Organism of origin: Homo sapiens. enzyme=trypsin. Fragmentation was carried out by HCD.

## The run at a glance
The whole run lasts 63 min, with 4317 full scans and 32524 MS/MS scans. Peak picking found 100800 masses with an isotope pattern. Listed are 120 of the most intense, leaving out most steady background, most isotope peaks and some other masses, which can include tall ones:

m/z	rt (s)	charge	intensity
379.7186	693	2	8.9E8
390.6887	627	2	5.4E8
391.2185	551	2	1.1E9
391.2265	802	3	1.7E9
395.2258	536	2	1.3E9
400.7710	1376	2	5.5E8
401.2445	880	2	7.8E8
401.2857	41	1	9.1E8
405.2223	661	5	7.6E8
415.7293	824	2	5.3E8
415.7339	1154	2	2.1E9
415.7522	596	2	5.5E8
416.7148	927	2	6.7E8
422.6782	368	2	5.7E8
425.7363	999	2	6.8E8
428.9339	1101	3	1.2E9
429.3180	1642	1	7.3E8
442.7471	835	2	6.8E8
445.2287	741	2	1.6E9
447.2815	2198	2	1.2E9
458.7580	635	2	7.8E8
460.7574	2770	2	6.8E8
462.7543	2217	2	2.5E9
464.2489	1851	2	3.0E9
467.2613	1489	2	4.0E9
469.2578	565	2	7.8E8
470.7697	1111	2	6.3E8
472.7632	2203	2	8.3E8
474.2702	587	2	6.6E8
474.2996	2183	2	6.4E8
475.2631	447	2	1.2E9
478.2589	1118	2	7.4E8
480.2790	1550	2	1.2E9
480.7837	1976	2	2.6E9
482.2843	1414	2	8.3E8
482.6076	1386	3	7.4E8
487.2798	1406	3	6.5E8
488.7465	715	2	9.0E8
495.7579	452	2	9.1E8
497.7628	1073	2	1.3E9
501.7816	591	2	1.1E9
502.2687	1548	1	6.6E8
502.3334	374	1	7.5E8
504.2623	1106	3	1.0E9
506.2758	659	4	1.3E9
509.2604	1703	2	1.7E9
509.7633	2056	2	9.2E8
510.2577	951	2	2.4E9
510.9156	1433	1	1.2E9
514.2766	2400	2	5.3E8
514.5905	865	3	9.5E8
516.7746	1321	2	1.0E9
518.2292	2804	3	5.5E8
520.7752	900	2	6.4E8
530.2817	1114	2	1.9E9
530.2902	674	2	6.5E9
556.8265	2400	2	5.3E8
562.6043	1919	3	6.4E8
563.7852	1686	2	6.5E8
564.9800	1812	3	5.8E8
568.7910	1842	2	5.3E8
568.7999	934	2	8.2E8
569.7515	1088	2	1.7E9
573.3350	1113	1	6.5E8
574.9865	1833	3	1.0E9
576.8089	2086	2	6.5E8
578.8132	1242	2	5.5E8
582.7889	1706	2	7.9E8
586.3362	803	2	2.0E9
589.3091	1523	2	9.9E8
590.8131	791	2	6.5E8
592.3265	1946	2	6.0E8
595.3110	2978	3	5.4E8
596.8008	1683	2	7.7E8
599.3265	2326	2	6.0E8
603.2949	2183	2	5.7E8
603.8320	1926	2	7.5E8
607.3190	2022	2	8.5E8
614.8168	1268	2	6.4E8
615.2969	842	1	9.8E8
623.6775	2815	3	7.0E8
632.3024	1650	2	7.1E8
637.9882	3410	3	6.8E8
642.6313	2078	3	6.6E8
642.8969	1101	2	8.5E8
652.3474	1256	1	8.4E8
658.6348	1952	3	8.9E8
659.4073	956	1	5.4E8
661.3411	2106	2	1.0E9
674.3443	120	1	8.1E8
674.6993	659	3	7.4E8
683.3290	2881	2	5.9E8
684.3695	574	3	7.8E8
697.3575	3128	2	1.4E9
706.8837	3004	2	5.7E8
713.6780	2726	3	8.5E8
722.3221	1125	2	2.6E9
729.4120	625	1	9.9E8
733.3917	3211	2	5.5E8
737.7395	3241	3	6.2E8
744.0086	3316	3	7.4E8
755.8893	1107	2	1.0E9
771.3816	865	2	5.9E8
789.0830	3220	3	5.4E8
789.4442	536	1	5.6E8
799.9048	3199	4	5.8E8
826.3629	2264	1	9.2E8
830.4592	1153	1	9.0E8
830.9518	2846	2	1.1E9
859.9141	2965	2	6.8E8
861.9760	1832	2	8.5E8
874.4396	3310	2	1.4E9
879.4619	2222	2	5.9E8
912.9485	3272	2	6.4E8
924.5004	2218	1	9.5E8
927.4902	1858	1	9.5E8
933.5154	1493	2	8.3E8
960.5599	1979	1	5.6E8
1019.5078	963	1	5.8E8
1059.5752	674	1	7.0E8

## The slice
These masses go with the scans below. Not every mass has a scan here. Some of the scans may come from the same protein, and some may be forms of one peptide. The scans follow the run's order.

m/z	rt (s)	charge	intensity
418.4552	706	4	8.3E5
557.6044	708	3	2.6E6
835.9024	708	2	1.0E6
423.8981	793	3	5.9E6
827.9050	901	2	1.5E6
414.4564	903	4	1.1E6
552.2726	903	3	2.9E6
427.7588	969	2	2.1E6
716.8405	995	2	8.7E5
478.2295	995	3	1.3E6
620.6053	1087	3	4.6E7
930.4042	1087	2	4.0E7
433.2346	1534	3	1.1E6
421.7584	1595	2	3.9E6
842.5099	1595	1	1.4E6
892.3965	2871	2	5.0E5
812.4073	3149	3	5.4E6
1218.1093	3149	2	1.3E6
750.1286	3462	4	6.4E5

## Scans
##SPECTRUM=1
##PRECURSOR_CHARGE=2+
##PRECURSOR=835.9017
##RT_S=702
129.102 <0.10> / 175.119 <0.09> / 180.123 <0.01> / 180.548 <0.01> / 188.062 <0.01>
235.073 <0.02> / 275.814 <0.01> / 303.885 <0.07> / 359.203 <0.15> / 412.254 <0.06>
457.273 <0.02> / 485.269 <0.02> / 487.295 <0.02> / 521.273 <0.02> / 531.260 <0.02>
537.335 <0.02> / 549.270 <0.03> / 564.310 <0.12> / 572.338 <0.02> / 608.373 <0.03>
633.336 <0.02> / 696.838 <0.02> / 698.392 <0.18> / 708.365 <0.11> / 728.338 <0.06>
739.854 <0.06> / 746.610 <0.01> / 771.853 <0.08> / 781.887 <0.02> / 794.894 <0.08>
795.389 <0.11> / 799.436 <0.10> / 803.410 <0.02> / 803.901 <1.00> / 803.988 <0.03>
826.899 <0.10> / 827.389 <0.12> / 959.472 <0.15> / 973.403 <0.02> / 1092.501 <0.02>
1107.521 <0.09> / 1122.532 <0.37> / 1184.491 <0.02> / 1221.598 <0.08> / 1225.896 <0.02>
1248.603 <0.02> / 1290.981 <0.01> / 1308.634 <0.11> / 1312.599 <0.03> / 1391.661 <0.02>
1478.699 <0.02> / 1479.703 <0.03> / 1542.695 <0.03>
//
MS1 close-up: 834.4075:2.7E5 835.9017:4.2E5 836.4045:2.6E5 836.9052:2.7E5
Explained peaks: [(175.119, "y1"), (359.203, "y3"), (487.295, "y4"), (698.392, "y6"), (799.436, "y7"), (959.472, "y8"), (1122.532, "y9"), (1221.598, "y10"), (1308.634, "y11"), (728.338, "y12^2+"), (1542.695, "y13"), (771.853, "y13^2+"), (549.270, "b5"), (973.403, "b8"), (1184.491, "b10"), (1312.599, "b11"), (1391.661, "y12-64"), (1478.699, "y13-64"), (739.854, "y13-64^2+"), (485.269, "b5-64"), (531.260, "b5-18"), (1248.603, "b11-64"), (521.273, "a5"), (803.901, "precursor-64^2+"), (826.899, "precursor-18^2+"), (827.389, "precursor-17^2+"), (235.073, "internal SM[+15.9949]"), (1479.703, "y13-64 M+1")]
Rank 1: KSM[+15.9949]SVYC[+57.0215]TPNKPSR (99%)
From: Sarcoplasmic/endoplasmic reticulum calcium ATPase 2 (ATP2A2, P16615)

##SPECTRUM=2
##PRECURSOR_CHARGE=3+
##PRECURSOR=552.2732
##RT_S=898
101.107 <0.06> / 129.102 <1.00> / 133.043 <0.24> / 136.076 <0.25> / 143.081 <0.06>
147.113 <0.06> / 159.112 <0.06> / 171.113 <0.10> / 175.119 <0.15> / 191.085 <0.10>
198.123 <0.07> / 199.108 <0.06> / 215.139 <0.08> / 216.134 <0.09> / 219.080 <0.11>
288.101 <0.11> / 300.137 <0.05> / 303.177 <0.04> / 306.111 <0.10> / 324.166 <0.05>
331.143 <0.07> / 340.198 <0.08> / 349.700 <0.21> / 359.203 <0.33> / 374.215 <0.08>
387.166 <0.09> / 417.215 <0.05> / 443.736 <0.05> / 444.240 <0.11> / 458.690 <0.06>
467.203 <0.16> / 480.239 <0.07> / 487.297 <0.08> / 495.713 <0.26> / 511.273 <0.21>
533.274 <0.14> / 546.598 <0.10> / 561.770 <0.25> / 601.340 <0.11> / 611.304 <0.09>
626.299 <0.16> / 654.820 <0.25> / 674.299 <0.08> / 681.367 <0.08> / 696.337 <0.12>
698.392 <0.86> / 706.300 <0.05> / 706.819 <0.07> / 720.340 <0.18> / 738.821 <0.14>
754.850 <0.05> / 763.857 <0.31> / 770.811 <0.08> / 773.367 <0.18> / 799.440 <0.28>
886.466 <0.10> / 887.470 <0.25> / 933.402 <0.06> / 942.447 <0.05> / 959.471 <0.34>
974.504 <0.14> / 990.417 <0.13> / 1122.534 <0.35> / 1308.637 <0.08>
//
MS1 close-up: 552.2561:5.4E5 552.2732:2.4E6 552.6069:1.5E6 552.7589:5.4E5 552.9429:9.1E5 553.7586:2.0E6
Compared with scan 1, this peptide measures about 15.99 Da lighter. The peaks in common include that scan's y1, y3, y4, y6, y7, y8, y9 and y11. Shifted by that mass, divided by the ion's charge: that scan's b5 to 533.274, y12^2+ to 720.340, y13^2+ to 763.857.
Explained peaks: [(175.119, "y1"), (359.203, "y3"), (487.297, "y4"), (601.340, "y5"), (698.392, "y6"), (349.700, "y6^2+"), (799.440, "y7"), (959.471, "y8"), (480.239, "y8^2+"), (1122.534, "y9"), (561.770, "y9^2+"), (611.304, "y10^2+"), (1308.637, "y11"), (654.820, "y11^2+"), (720.340, "y12^2+"), (763.857, "y13^2+"), (216.134, "b2"), (533.274, "b5"), (696.337, "b6"), (681.367, "y6-17"), (942.447, "y8-17"), (754.850, "y13-18^2+"), (198.123, "b2-18"), (199.108, "b2-17"), (101.107, "a1"), (546.598, "precursor-17^3+"), (191.085, "internal SM-28"), (219.080, "internal SM"), (288.101, "internal SMS-18"), (306.111, "internal SMS"), (340.198, "internal PNK"), (133.043, "Imm-C(cam)"), (136.076, "Imm-Y")]
Rank 1: KSMSVYC[+57.0215]TPNKPSR (99%)
From: Sarcoplasmic/endoplasmic reticulum calcium ATPase 2 (ATP2A2, P16615)

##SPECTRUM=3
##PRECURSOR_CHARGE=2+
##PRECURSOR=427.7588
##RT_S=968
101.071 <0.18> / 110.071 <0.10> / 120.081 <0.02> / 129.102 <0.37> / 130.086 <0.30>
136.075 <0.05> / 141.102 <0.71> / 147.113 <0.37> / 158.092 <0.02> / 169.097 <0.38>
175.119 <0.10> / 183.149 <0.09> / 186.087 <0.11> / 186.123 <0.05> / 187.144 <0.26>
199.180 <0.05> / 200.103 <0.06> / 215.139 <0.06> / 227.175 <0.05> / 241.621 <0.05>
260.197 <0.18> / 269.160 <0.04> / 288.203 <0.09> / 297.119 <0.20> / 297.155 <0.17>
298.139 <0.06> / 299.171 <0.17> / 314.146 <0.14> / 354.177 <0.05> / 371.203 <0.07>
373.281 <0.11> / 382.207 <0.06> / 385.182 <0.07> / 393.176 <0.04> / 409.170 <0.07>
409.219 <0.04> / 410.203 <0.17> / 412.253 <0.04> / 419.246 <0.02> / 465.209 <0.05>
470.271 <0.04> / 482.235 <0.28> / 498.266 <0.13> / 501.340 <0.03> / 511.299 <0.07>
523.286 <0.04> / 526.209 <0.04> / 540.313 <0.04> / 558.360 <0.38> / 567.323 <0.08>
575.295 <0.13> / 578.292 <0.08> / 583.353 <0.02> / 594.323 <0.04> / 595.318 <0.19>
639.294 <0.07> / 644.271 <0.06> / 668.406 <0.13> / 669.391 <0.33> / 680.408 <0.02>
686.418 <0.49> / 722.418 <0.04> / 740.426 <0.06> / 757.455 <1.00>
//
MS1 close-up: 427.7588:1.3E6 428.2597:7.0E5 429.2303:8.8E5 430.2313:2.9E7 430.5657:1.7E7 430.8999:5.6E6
Explained peaks: [(147.113, "y1"), (260.197, "y2"), (373.281, "y3"), (501.340, "y4"), (354.177, "b3"), (482.235, "b4"), (595.318, "b5"), (129.102, "y1-18"), (130.086, "y1-17"), (465.209, "b4-17"), (578.292, "b5-17"), (101.071, "a1"), (567.323, "a5"), (419.246, "precursor-17^2+")]
Rank 1: QQPQLLK (85%)
From: Tyrosine-protein phosphatase non-receptor type 13 (PTPN13, Q12923)

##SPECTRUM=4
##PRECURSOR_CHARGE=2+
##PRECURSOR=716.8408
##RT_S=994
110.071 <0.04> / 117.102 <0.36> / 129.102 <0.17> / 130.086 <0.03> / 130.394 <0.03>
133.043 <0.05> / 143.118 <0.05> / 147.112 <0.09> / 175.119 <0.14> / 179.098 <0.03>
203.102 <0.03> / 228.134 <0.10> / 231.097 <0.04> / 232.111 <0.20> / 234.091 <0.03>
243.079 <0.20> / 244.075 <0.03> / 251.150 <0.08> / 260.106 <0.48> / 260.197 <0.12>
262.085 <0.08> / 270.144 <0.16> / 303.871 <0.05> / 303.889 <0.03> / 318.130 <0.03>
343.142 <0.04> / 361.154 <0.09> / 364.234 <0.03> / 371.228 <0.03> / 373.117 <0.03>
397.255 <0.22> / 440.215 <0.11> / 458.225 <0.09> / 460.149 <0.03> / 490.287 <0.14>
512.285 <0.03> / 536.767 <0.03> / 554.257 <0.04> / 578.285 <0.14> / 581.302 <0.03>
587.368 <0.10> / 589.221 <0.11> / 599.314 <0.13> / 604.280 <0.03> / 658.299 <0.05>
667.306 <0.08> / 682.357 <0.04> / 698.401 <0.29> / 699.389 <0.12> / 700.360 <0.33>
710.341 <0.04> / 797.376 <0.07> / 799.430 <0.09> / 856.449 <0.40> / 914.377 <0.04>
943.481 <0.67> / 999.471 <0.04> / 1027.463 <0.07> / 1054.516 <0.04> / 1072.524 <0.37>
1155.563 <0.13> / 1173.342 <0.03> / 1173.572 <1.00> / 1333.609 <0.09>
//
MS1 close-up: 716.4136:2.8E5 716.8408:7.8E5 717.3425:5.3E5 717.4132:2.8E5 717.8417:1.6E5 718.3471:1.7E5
Explained peaks: [(147.112, "y1"), (260.197, "y2"), (397.255, "y3"), (512.285, "y4"), (599.314, "y5"), (700.360, "y6"), (799.430, "y7"), (856.449, "y8"), (943.481, "y9"), (1072.524, "y10"), (536.767, "y10^2+"), (1173.572, "y11"), (1333.609, "y12"), (667.306, "y12^2+"), (260.106, "b2"), (361.154, "b3"), (129.102, "y1-18"), (130.086, "y1-17"), (581.302, "y5-18"), (682.357, "y6-18"), (1054.516, "y10-18"), (1155.563, "y11-18"), (578.285, "y11-18^2+"), (658.299, "y12-18^2+"), (343.142, "b3-18"), (232.111, "a2"), (203.102, "internal TE-28"), (231.097, "internal TE"), (234.091, "internal C[+57.0215]T-28"), (244.075, "internal C[+57.0215]T-18"), (251.150, "internal HL"), (262.085, "internal C[+57.0215]T"), (318.130, "internal TES"), (110.071, "Imm-H"), (133.043, "Imm-C(cam)")]
Rank 1: VC[+57.0215]TESGVTSDHLK (99%)
From: Myotubularin-related protein 5 (SBF1, O95248)

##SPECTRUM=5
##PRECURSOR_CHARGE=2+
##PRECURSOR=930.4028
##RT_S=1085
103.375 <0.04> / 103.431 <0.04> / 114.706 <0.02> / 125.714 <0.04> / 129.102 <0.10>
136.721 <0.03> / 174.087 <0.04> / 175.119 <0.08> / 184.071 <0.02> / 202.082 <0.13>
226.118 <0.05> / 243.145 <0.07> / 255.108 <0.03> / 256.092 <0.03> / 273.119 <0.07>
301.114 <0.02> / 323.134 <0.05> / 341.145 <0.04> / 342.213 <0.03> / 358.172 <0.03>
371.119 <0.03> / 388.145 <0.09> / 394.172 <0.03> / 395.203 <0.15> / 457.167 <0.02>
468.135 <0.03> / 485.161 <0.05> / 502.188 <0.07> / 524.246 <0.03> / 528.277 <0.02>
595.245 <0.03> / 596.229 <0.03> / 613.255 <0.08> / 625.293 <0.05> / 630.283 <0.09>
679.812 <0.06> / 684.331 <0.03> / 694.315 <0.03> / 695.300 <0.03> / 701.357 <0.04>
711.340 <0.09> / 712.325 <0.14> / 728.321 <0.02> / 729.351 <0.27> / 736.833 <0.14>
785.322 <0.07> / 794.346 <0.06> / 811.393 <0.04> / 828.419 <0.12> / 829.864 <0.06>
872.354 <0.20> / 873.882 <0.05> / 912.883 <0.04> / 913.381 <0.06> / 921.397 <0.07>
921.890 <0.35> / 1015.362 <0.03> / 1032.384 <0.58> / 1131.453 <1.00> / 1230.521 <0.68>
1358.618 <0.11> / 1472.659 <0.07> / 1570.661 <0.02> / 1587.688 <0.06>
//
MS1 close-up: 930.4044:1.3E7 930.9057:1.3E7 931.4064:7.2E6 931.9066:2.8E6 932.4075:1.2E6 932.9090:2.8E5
Explained peaks: [(175.119, "y1"), (395.203, "y3"), (524.246, "y4"), (625.293, "y5"), (785.322, "y6"), (872.354, "y7"), (1032.384, "y8"), (1131.453, "y9"), (1230.521, "y10"), (1358.618, "y11"), (679.812, "y11^2+"), (1472.659, "y12"), (736.833, "y12^2+"), (1587.688, "y13"), (794.346, "y13^2+"), (829.864, "y14^2+"), (202.082, "b2"), (273.119, "b3"), (388.145, "b4"), (502.188, "b5"), (630.283, "b6"), (729.351, "b7"), (828.419, "b8"), (1015.362, "y8-17"), (728.321, "y12-17^2+"), (1570.661, "y13-17"), (184.071, "b2-18"), (255.108, "b3-18"), (256.092, "b3-17"), (371.119, "b4-17"), (485.161, "b5-17"), (613.255, "b6-17"), (711.340, "b7-18"), (712.325, "b7-17"), (811.393, "b8-17"), (174.087, "a2"), (701.357, "a7"), (921.397, "precursor-18^2+"), (921.890, "precursor-17^2+"), (243.145, "internal NK"), (301.114, "internal ADN"), (342.213, "internal NKV"), (358.172, "internal DNK")]
Rank 1: NSADNKVVC[+57.0215]SC[+57.0215]TEGYR (99%)
From: Coagulation factor IX (F9, P00740)

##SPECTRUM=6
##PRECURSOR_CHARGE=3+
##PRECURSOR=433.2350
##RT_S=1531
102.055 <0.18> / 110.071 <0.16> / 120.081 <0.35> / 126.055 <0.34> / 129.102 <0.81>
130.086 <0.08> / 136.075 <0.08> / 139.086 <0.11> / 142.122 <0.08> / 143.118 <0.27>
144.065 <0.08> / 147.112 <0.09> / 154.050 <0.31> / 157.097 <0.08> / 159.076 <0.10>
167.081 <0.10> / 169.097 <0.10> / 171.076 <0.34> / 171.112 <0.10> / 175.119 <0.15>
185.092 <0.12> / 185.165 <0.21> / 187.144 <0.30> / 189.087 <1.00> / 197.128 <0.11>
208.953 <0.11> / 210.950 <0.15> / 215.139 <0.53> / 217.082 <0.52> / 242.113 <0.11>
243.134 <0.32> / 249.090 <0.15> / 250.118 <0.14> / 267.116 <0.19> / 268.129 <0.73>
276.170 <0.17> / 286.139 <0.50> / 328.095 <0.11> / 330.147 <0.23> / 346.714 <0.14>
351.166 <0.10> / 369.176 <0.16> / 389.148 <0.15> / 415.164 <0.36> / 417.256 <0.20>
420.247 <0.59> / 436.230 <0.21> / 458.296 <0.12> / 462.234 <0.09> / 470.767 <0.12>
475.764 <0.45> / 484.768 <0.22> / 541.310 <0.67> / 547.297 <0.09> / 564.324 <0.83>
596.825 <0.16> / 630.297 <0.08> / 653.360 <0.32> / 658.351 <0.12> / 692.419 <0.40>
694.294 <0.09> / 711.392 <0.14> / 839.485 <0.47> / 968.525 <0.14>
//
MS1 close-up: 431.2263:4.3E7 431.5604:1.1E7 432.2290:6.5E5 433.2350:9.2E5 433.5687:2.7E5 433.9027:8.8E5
Explained peaks: [(147.112, "y1"), (417.256, "y3"), (564.324, "y4"), (692.419, "y5"), (346.714, "y5^2+"), (839.485, "y6"), (420.247, "y6^2+"), (968.525, "y7"), (484.768, "y7^2+"), (541.310, "y8^2+"), (217.082, "b2"), (129.102, "y1-18"), (130.086, "y1-17"), (547.297, "y4-17"), (475.764, "y7-18^2+"), (596.825, "y9-18^2+"), (189.087, "a2"), (102.055, "Imm-E"), (120.081, "Imm-F")]
Rank 1: SELEFKFNRK (99%)
From: N-acetylneuraminate-9-phosphate synthase (NANS, Q9NR45)

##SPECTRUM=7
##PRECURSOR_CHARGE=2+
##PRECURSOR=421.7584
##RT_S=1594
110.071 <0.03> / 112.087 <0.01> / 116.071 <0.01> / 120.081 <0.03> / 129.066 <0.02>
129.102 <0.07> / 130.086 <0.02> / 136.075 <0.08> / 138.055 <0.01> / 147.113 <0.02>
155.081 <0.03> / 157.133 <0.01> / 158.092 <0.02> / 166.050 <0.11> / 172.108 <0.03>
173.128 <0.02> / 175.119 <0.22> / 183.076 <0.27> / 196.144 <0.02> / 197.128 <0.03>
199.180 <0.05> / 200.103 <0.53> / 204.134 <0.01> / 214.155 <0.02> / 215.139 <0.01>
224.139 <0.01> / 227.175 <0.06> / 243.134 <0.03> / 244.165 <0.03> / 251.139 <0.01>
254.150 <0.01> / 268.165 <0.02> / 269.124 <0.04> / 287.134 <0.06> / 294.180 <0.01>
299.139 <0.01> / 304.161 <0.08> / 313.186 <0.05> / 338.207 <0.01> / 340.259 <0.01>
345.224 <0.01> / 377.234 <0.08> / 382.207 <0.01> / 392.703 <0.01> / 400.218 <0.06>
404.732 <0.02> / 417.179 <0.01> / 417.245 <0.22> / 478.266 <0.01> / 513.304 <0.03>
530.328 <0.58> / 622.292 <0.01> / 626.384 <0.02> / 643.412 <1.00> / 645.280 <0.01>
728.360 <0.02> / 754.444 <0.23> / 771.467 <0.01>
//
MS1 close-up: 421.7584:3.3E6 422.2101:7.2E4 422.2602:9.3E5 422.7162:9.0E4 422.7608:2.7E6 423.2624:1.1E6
Explained peaks: [(175.119, "y1"), (304.161, "y2"), (417.245, "y3"), (530.328, "y4"), (643.412, "y5"), (771.467, "y6"), (200.103, "b2"), (313.186, "b3"), (158.092, "y1-17"), (287.134, "y2-17"), (400.218, "y3-17"), (513.304, "y4-17"), (626.384, "y5-17"), (754.444, "y6-17"), (377.234, "y6-18^2+"), (183.076, "b2-17"), (172.108, "a2"), (199.180, "internal IL-28"), (215.139, "internal LE-28"), (227.175, "internal IL"), (243.134, "internal LE"), (340.259, "internal ILL"), (112.087, "Imm-R-17")]
Rank 1: AQILLER (85%) / AQLLLER (10%)
These differ only by I and L, which have the same mass.
From: Threonine synthase-like 1 (THNSL1, Q8IYQ7) (or a close relative)

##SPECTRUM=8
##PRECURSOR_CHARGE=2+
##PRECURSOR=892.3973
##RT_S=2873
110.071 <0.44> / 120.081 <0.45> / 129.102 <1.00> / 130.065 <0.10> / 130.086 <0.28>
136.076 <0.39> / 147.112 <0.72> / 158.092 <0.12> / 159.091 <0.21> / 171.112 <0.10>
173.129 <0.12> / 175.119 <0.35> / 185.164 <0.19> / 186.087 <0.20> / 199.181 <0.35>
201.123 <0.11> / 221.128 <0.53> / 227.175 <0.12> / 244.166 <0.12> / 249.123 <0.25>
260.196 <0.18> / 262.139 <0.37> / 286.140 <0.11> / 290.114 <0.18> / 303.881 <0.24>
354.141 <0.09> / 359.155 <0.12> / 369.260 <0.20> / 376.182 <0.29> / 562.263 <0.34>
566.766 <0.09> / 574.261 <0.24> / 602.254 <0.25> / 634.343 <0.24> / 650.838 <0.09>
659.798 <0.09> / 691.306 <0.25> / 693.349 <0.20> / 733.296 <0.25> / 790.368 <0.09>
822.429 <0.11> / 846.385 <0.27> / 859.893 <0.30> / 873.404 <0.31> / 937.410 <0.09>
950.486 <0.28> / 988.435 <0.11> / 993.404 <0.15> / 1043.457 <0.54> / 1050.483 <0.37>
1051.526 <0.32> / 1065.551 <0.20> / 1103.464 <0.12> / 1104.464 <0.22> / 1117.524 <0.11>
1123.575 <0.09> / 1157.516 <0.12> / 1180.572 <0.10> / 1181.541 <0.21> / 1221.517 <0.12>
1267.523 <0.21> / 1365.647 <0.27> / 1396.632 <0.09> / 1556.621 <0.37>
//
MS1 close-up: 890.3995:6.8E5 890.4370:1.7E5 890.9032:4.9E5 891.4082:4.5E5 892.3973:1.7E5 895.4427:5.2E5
Explained peaks: [(147.112, "y1"), (262.139, "y2"), (376.182, "y3"), (562.263, "y4"), (691.306, "y5"), (790.368, "y6"), (937.410, "y7"), (1050.483, "y8"), (1181.541, "y9"), (659.798, "y10^2+"), (249.123, "b2"), (602.254, "b5"), (733.296, "b6"), (846.385, "b7"), (993.404, "b8"), (1221.517, "b10"), (129.102, "y1-18"), (130.086, "y1-17"), (359.155, "y3-17"), (873.404, "y7-64"), (221.128, "a2"), (574.261, "a5"), (859.893, "precursor-64^2+"), (354.141, "internal TDH"), (110.071, "Imm-H"), (120.081, "Imm-F"), (159.091, "Imm-W")]
Rank 1: TFTDHMLM[+15.9949]VEWNDK as its M+1 isotope (99%)
From: Branched-chain-amino-acid aminotransferase, mitochondrial (BCAT2, O15382)

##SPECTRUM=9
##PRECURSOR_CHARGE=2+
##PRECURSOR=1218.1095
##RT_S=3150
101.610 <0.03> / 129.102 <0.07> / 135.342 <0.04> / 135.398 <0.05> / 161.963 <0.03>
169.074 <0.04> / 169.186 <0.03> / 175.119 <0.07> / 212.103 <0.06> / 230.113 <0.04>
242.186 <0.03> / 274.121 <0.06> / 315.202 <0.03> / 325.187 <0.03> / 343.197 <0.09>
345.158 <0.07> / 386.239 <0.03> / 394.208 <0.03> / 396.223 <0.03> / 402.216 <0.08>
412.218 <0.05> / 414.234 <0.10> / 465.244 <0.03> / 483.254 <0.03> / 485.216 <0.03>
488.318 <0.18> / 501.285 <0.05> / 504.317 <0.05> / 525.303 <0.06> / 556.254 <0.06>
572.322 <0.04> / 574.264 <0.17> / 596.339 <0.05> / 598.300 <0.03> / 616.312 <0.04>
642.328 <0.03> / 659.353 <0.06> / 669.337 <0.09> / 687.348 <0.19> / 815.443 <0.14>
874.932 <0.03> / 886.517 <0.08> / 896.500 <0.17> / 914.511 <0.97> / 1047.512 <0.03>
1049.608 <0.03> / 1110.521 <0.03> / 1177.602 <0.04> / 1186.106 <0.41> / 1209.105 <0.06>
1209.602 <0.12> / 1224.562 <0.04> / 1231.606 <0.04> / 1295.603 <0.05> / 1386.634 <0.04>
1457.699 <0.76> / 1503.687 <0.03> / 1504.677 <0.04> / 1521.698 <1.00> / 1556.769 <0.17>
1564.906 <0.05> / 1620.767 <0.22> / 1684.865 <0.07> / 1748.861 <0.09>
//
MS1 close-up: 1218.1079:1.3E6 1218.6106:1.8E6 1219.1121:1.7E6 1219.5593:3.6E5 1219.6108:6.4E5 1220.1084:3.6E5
Explained peaks: [(175.119, "y1"), (488.318, "y4"), (1110.521, "y9"), (1224.562, "y10"), (1295.603, "y11"), (1521.698, "y13"), (1620.767, "y14"), (1748.861, "y15"), (874.932, "y15^2+"), (230.113, "b3"), (343.197, "b4"), (414.234, "b5"), (574.264, "b6"), (687.348, "b7"), (815.443, "b8"), (914.511, "b9"), (1231.606, "y11-64"), (1457.699, "y13-64"), (1503.687, "y13-18"), (1504.677, "y13-17"), (1556.769, "y14-64"), (1684.865, "y15-64"), (212.103, "b3-18"), (325.187, "b4-18"), (396.223, "b5-18"), (556.254, "b6-18"), (669.337, "b7-18"), (896.500, "b9-18"), (315.202, "a4"), (386.239, "a5"), (659.353, "a7"), (886.517, "a9"), (1186.106, "precursor-64^2+"), (1209.105, "precursor-18^2+"), (1209.602, "precursor-17^2+"), (242.186, "internal LK"), (274.121, "internal C[+57.0215]L"), (345.158, "internal LAC[+57.0215]"), (402.216, "internal C[+57.0215]LK"), (501.285, "internal C[+57.0215]LKV")]
Rank 1: ASALAC[+57.0215]LKVPEANSSWM[+15.9949]DTVIR (99%)
From: Dihydrolipoyllysine-residue acetyltransferase component of pyruvate dehydrogenase complex, mitochondrial (DLAT, P10515)

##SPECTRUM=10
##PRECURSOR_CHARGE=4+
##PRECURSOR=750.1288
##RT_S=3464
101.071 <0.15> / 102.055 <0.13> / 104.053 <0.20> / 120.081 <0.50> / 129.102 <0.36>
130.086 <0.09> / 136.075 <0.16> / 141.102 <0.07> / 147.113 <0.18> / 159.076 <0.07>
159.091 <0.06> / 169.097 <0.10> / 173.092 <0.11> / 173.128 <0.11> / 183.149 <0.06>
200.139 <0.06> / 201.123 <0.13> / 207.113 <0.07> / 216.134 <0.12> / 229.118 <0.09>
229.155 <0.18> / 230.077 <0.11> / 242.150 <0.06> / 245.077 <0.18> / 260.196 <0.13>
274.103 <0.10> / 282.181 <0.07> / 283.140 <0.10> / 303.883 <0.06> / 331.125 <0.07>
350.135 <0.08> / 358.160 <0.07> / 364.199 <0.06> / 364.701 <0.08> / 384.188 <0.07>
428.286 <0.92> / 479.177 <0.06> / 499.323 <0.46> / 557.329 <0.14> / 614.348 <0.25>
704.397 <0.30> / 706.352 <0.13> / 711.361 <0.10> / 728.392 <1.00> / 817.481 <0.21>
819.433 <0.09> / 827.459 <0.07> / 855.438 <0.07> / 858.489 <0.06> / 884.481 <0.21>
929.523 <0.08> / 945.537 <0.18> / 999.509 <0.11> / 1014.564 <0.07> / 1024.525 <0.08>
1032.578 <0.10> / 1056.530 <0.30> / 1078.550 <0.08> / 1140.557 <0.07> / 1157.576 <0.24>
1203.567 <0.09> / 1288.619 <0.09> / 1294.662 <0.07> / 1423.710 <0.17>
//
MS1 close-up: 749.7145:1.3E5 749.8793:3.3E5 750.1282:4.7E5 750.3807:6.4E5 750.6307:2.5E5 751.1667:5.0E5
Explained peaks: [(147.113, "y1"), (260.196, "y2"), (499.323, "y5"), (614.348, "y6"), (728.392, "y7"), (364.701, "y7^2+"), (827.459, "y8"), (884.481, "y9"), (999.509, "y10"), (1056.530, "y11"), (1157.576, "y12"), (1288.619, "y13"), (216.134, "b2"), (428.286, "b4"), (557.329, "b5"), (704.397, "b6"), (817.481, "b7"), (945.537, "b8"), (1032.578, "b9"), (1294.662, "b11"), (1423.710, "b12"), (129.102, "y1-18"), (130.086, "y1-17"), (711.361, "y7-17"), (1140.557, "y12-17"), (1014.564, "b9-18"), (141.102, "internal AP-28"), (159.076, "internal TG"), (169.097, "internal AP"), (173.092, "internal TA"), (201.123, "internal VE-28"), (229.118, "internal VE"), (230.077, "internal ND"), (242.150, "internal LQ"), (245.077, "internal DE"), (274.103, "internal TGD"), (282.181, "internal PAL"), (331.125, "internal TGDG"), (350.135, "internal SFD"), (358.160, "internal DEI"), (479.177, "internal SFDE"), (101.071, "Imm-Q"), (102.055, "Imm-E"), (104.053, "Imm-M"), (120.081, "Imm-F")]
Rank 1: SKIVEFLQSFDEITAMTGDGVNDAPALK as its M+1 isotope (99%)
From: Sarcoplasmic/endoplasmic reticulum calcium ATPase 2 (ATP2A2, P16615)

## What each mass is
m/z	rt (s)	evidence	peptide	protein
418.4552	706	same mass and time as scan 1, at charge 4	KSM[+15.9949]SVYC[+57.0215]TPNKPSR	ATP2A2
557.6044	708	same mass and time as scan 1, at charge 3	KSM[+15.9949]SVYC[+57.0215]TPNKPSR	ATP2A2
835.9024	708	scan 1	KSM[+15.9949]SVYC[+57.0215]TPNKPSR	ATP2A2
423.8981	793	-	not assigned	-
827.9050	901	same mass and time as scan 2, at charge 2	KSMSVYC[+57.0215]TPNKPSR	ATP2A2
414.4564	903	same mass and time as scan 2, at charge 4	KSMSVYC[+57.0215]TPNKPSR	ATP2A2
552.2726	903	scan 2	KSMSVYC[+57.0215]TPNKPSR	ATP2A2
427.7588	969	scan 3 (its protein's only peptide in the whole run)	QQPQLLK	PTPN13 (rests on one peptide)
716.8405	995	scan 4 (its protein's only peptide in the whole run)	VC[+57.0215]TESGVTSDHLK	SBF1 (rests on one peptide)
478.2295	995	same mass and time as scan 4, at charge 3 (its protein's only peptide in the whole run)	VC[+57.0215]TESGVTSDHLK	SBF1 (rests on one peptide)
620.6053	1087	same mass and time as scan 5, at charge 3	NSADNKVVC[+57.0215]SC[+57.0215]TEGYR	F9
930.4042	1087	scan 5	NSADNKVVC[+57.0215]SC[+57.0215]TEGYR	F9
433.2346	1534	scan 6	SELEFKFNRK	NANS
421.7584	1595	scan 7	AQILLER	THNSL1 (or a close relative)
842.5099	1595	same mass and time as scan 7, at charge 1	AQILLER	THNSL1 (or a close relative)
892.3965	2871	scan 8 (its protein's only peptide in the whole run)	TFTDHMLM[+15.9949]VEWNDK as its M+1 isotope	BCAT2 (rests on one peptide)
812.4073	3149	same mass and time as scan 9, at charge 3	ASALAC[+57.0215]LKVPEANSSWM[+15.9949]DTVIR	DLAT
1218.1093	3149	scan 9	ASALAC[+57.0215]LKVPEANSSWM[+15.9949]DTVIR	DLAT
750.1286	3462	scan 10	SKIVEFLQSFDEITAMTGDGVNDAPALK as its M+1 isotope	ATP2A2

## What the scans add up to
- Scans 1, 2 and 10: 2 peptides of Sarcoplasmic/endoplasmic reticulum calcium ATPase 2 (ATP2A2, P16615). These scans cover residues 492-505 and 684-711 of its 1042 residues.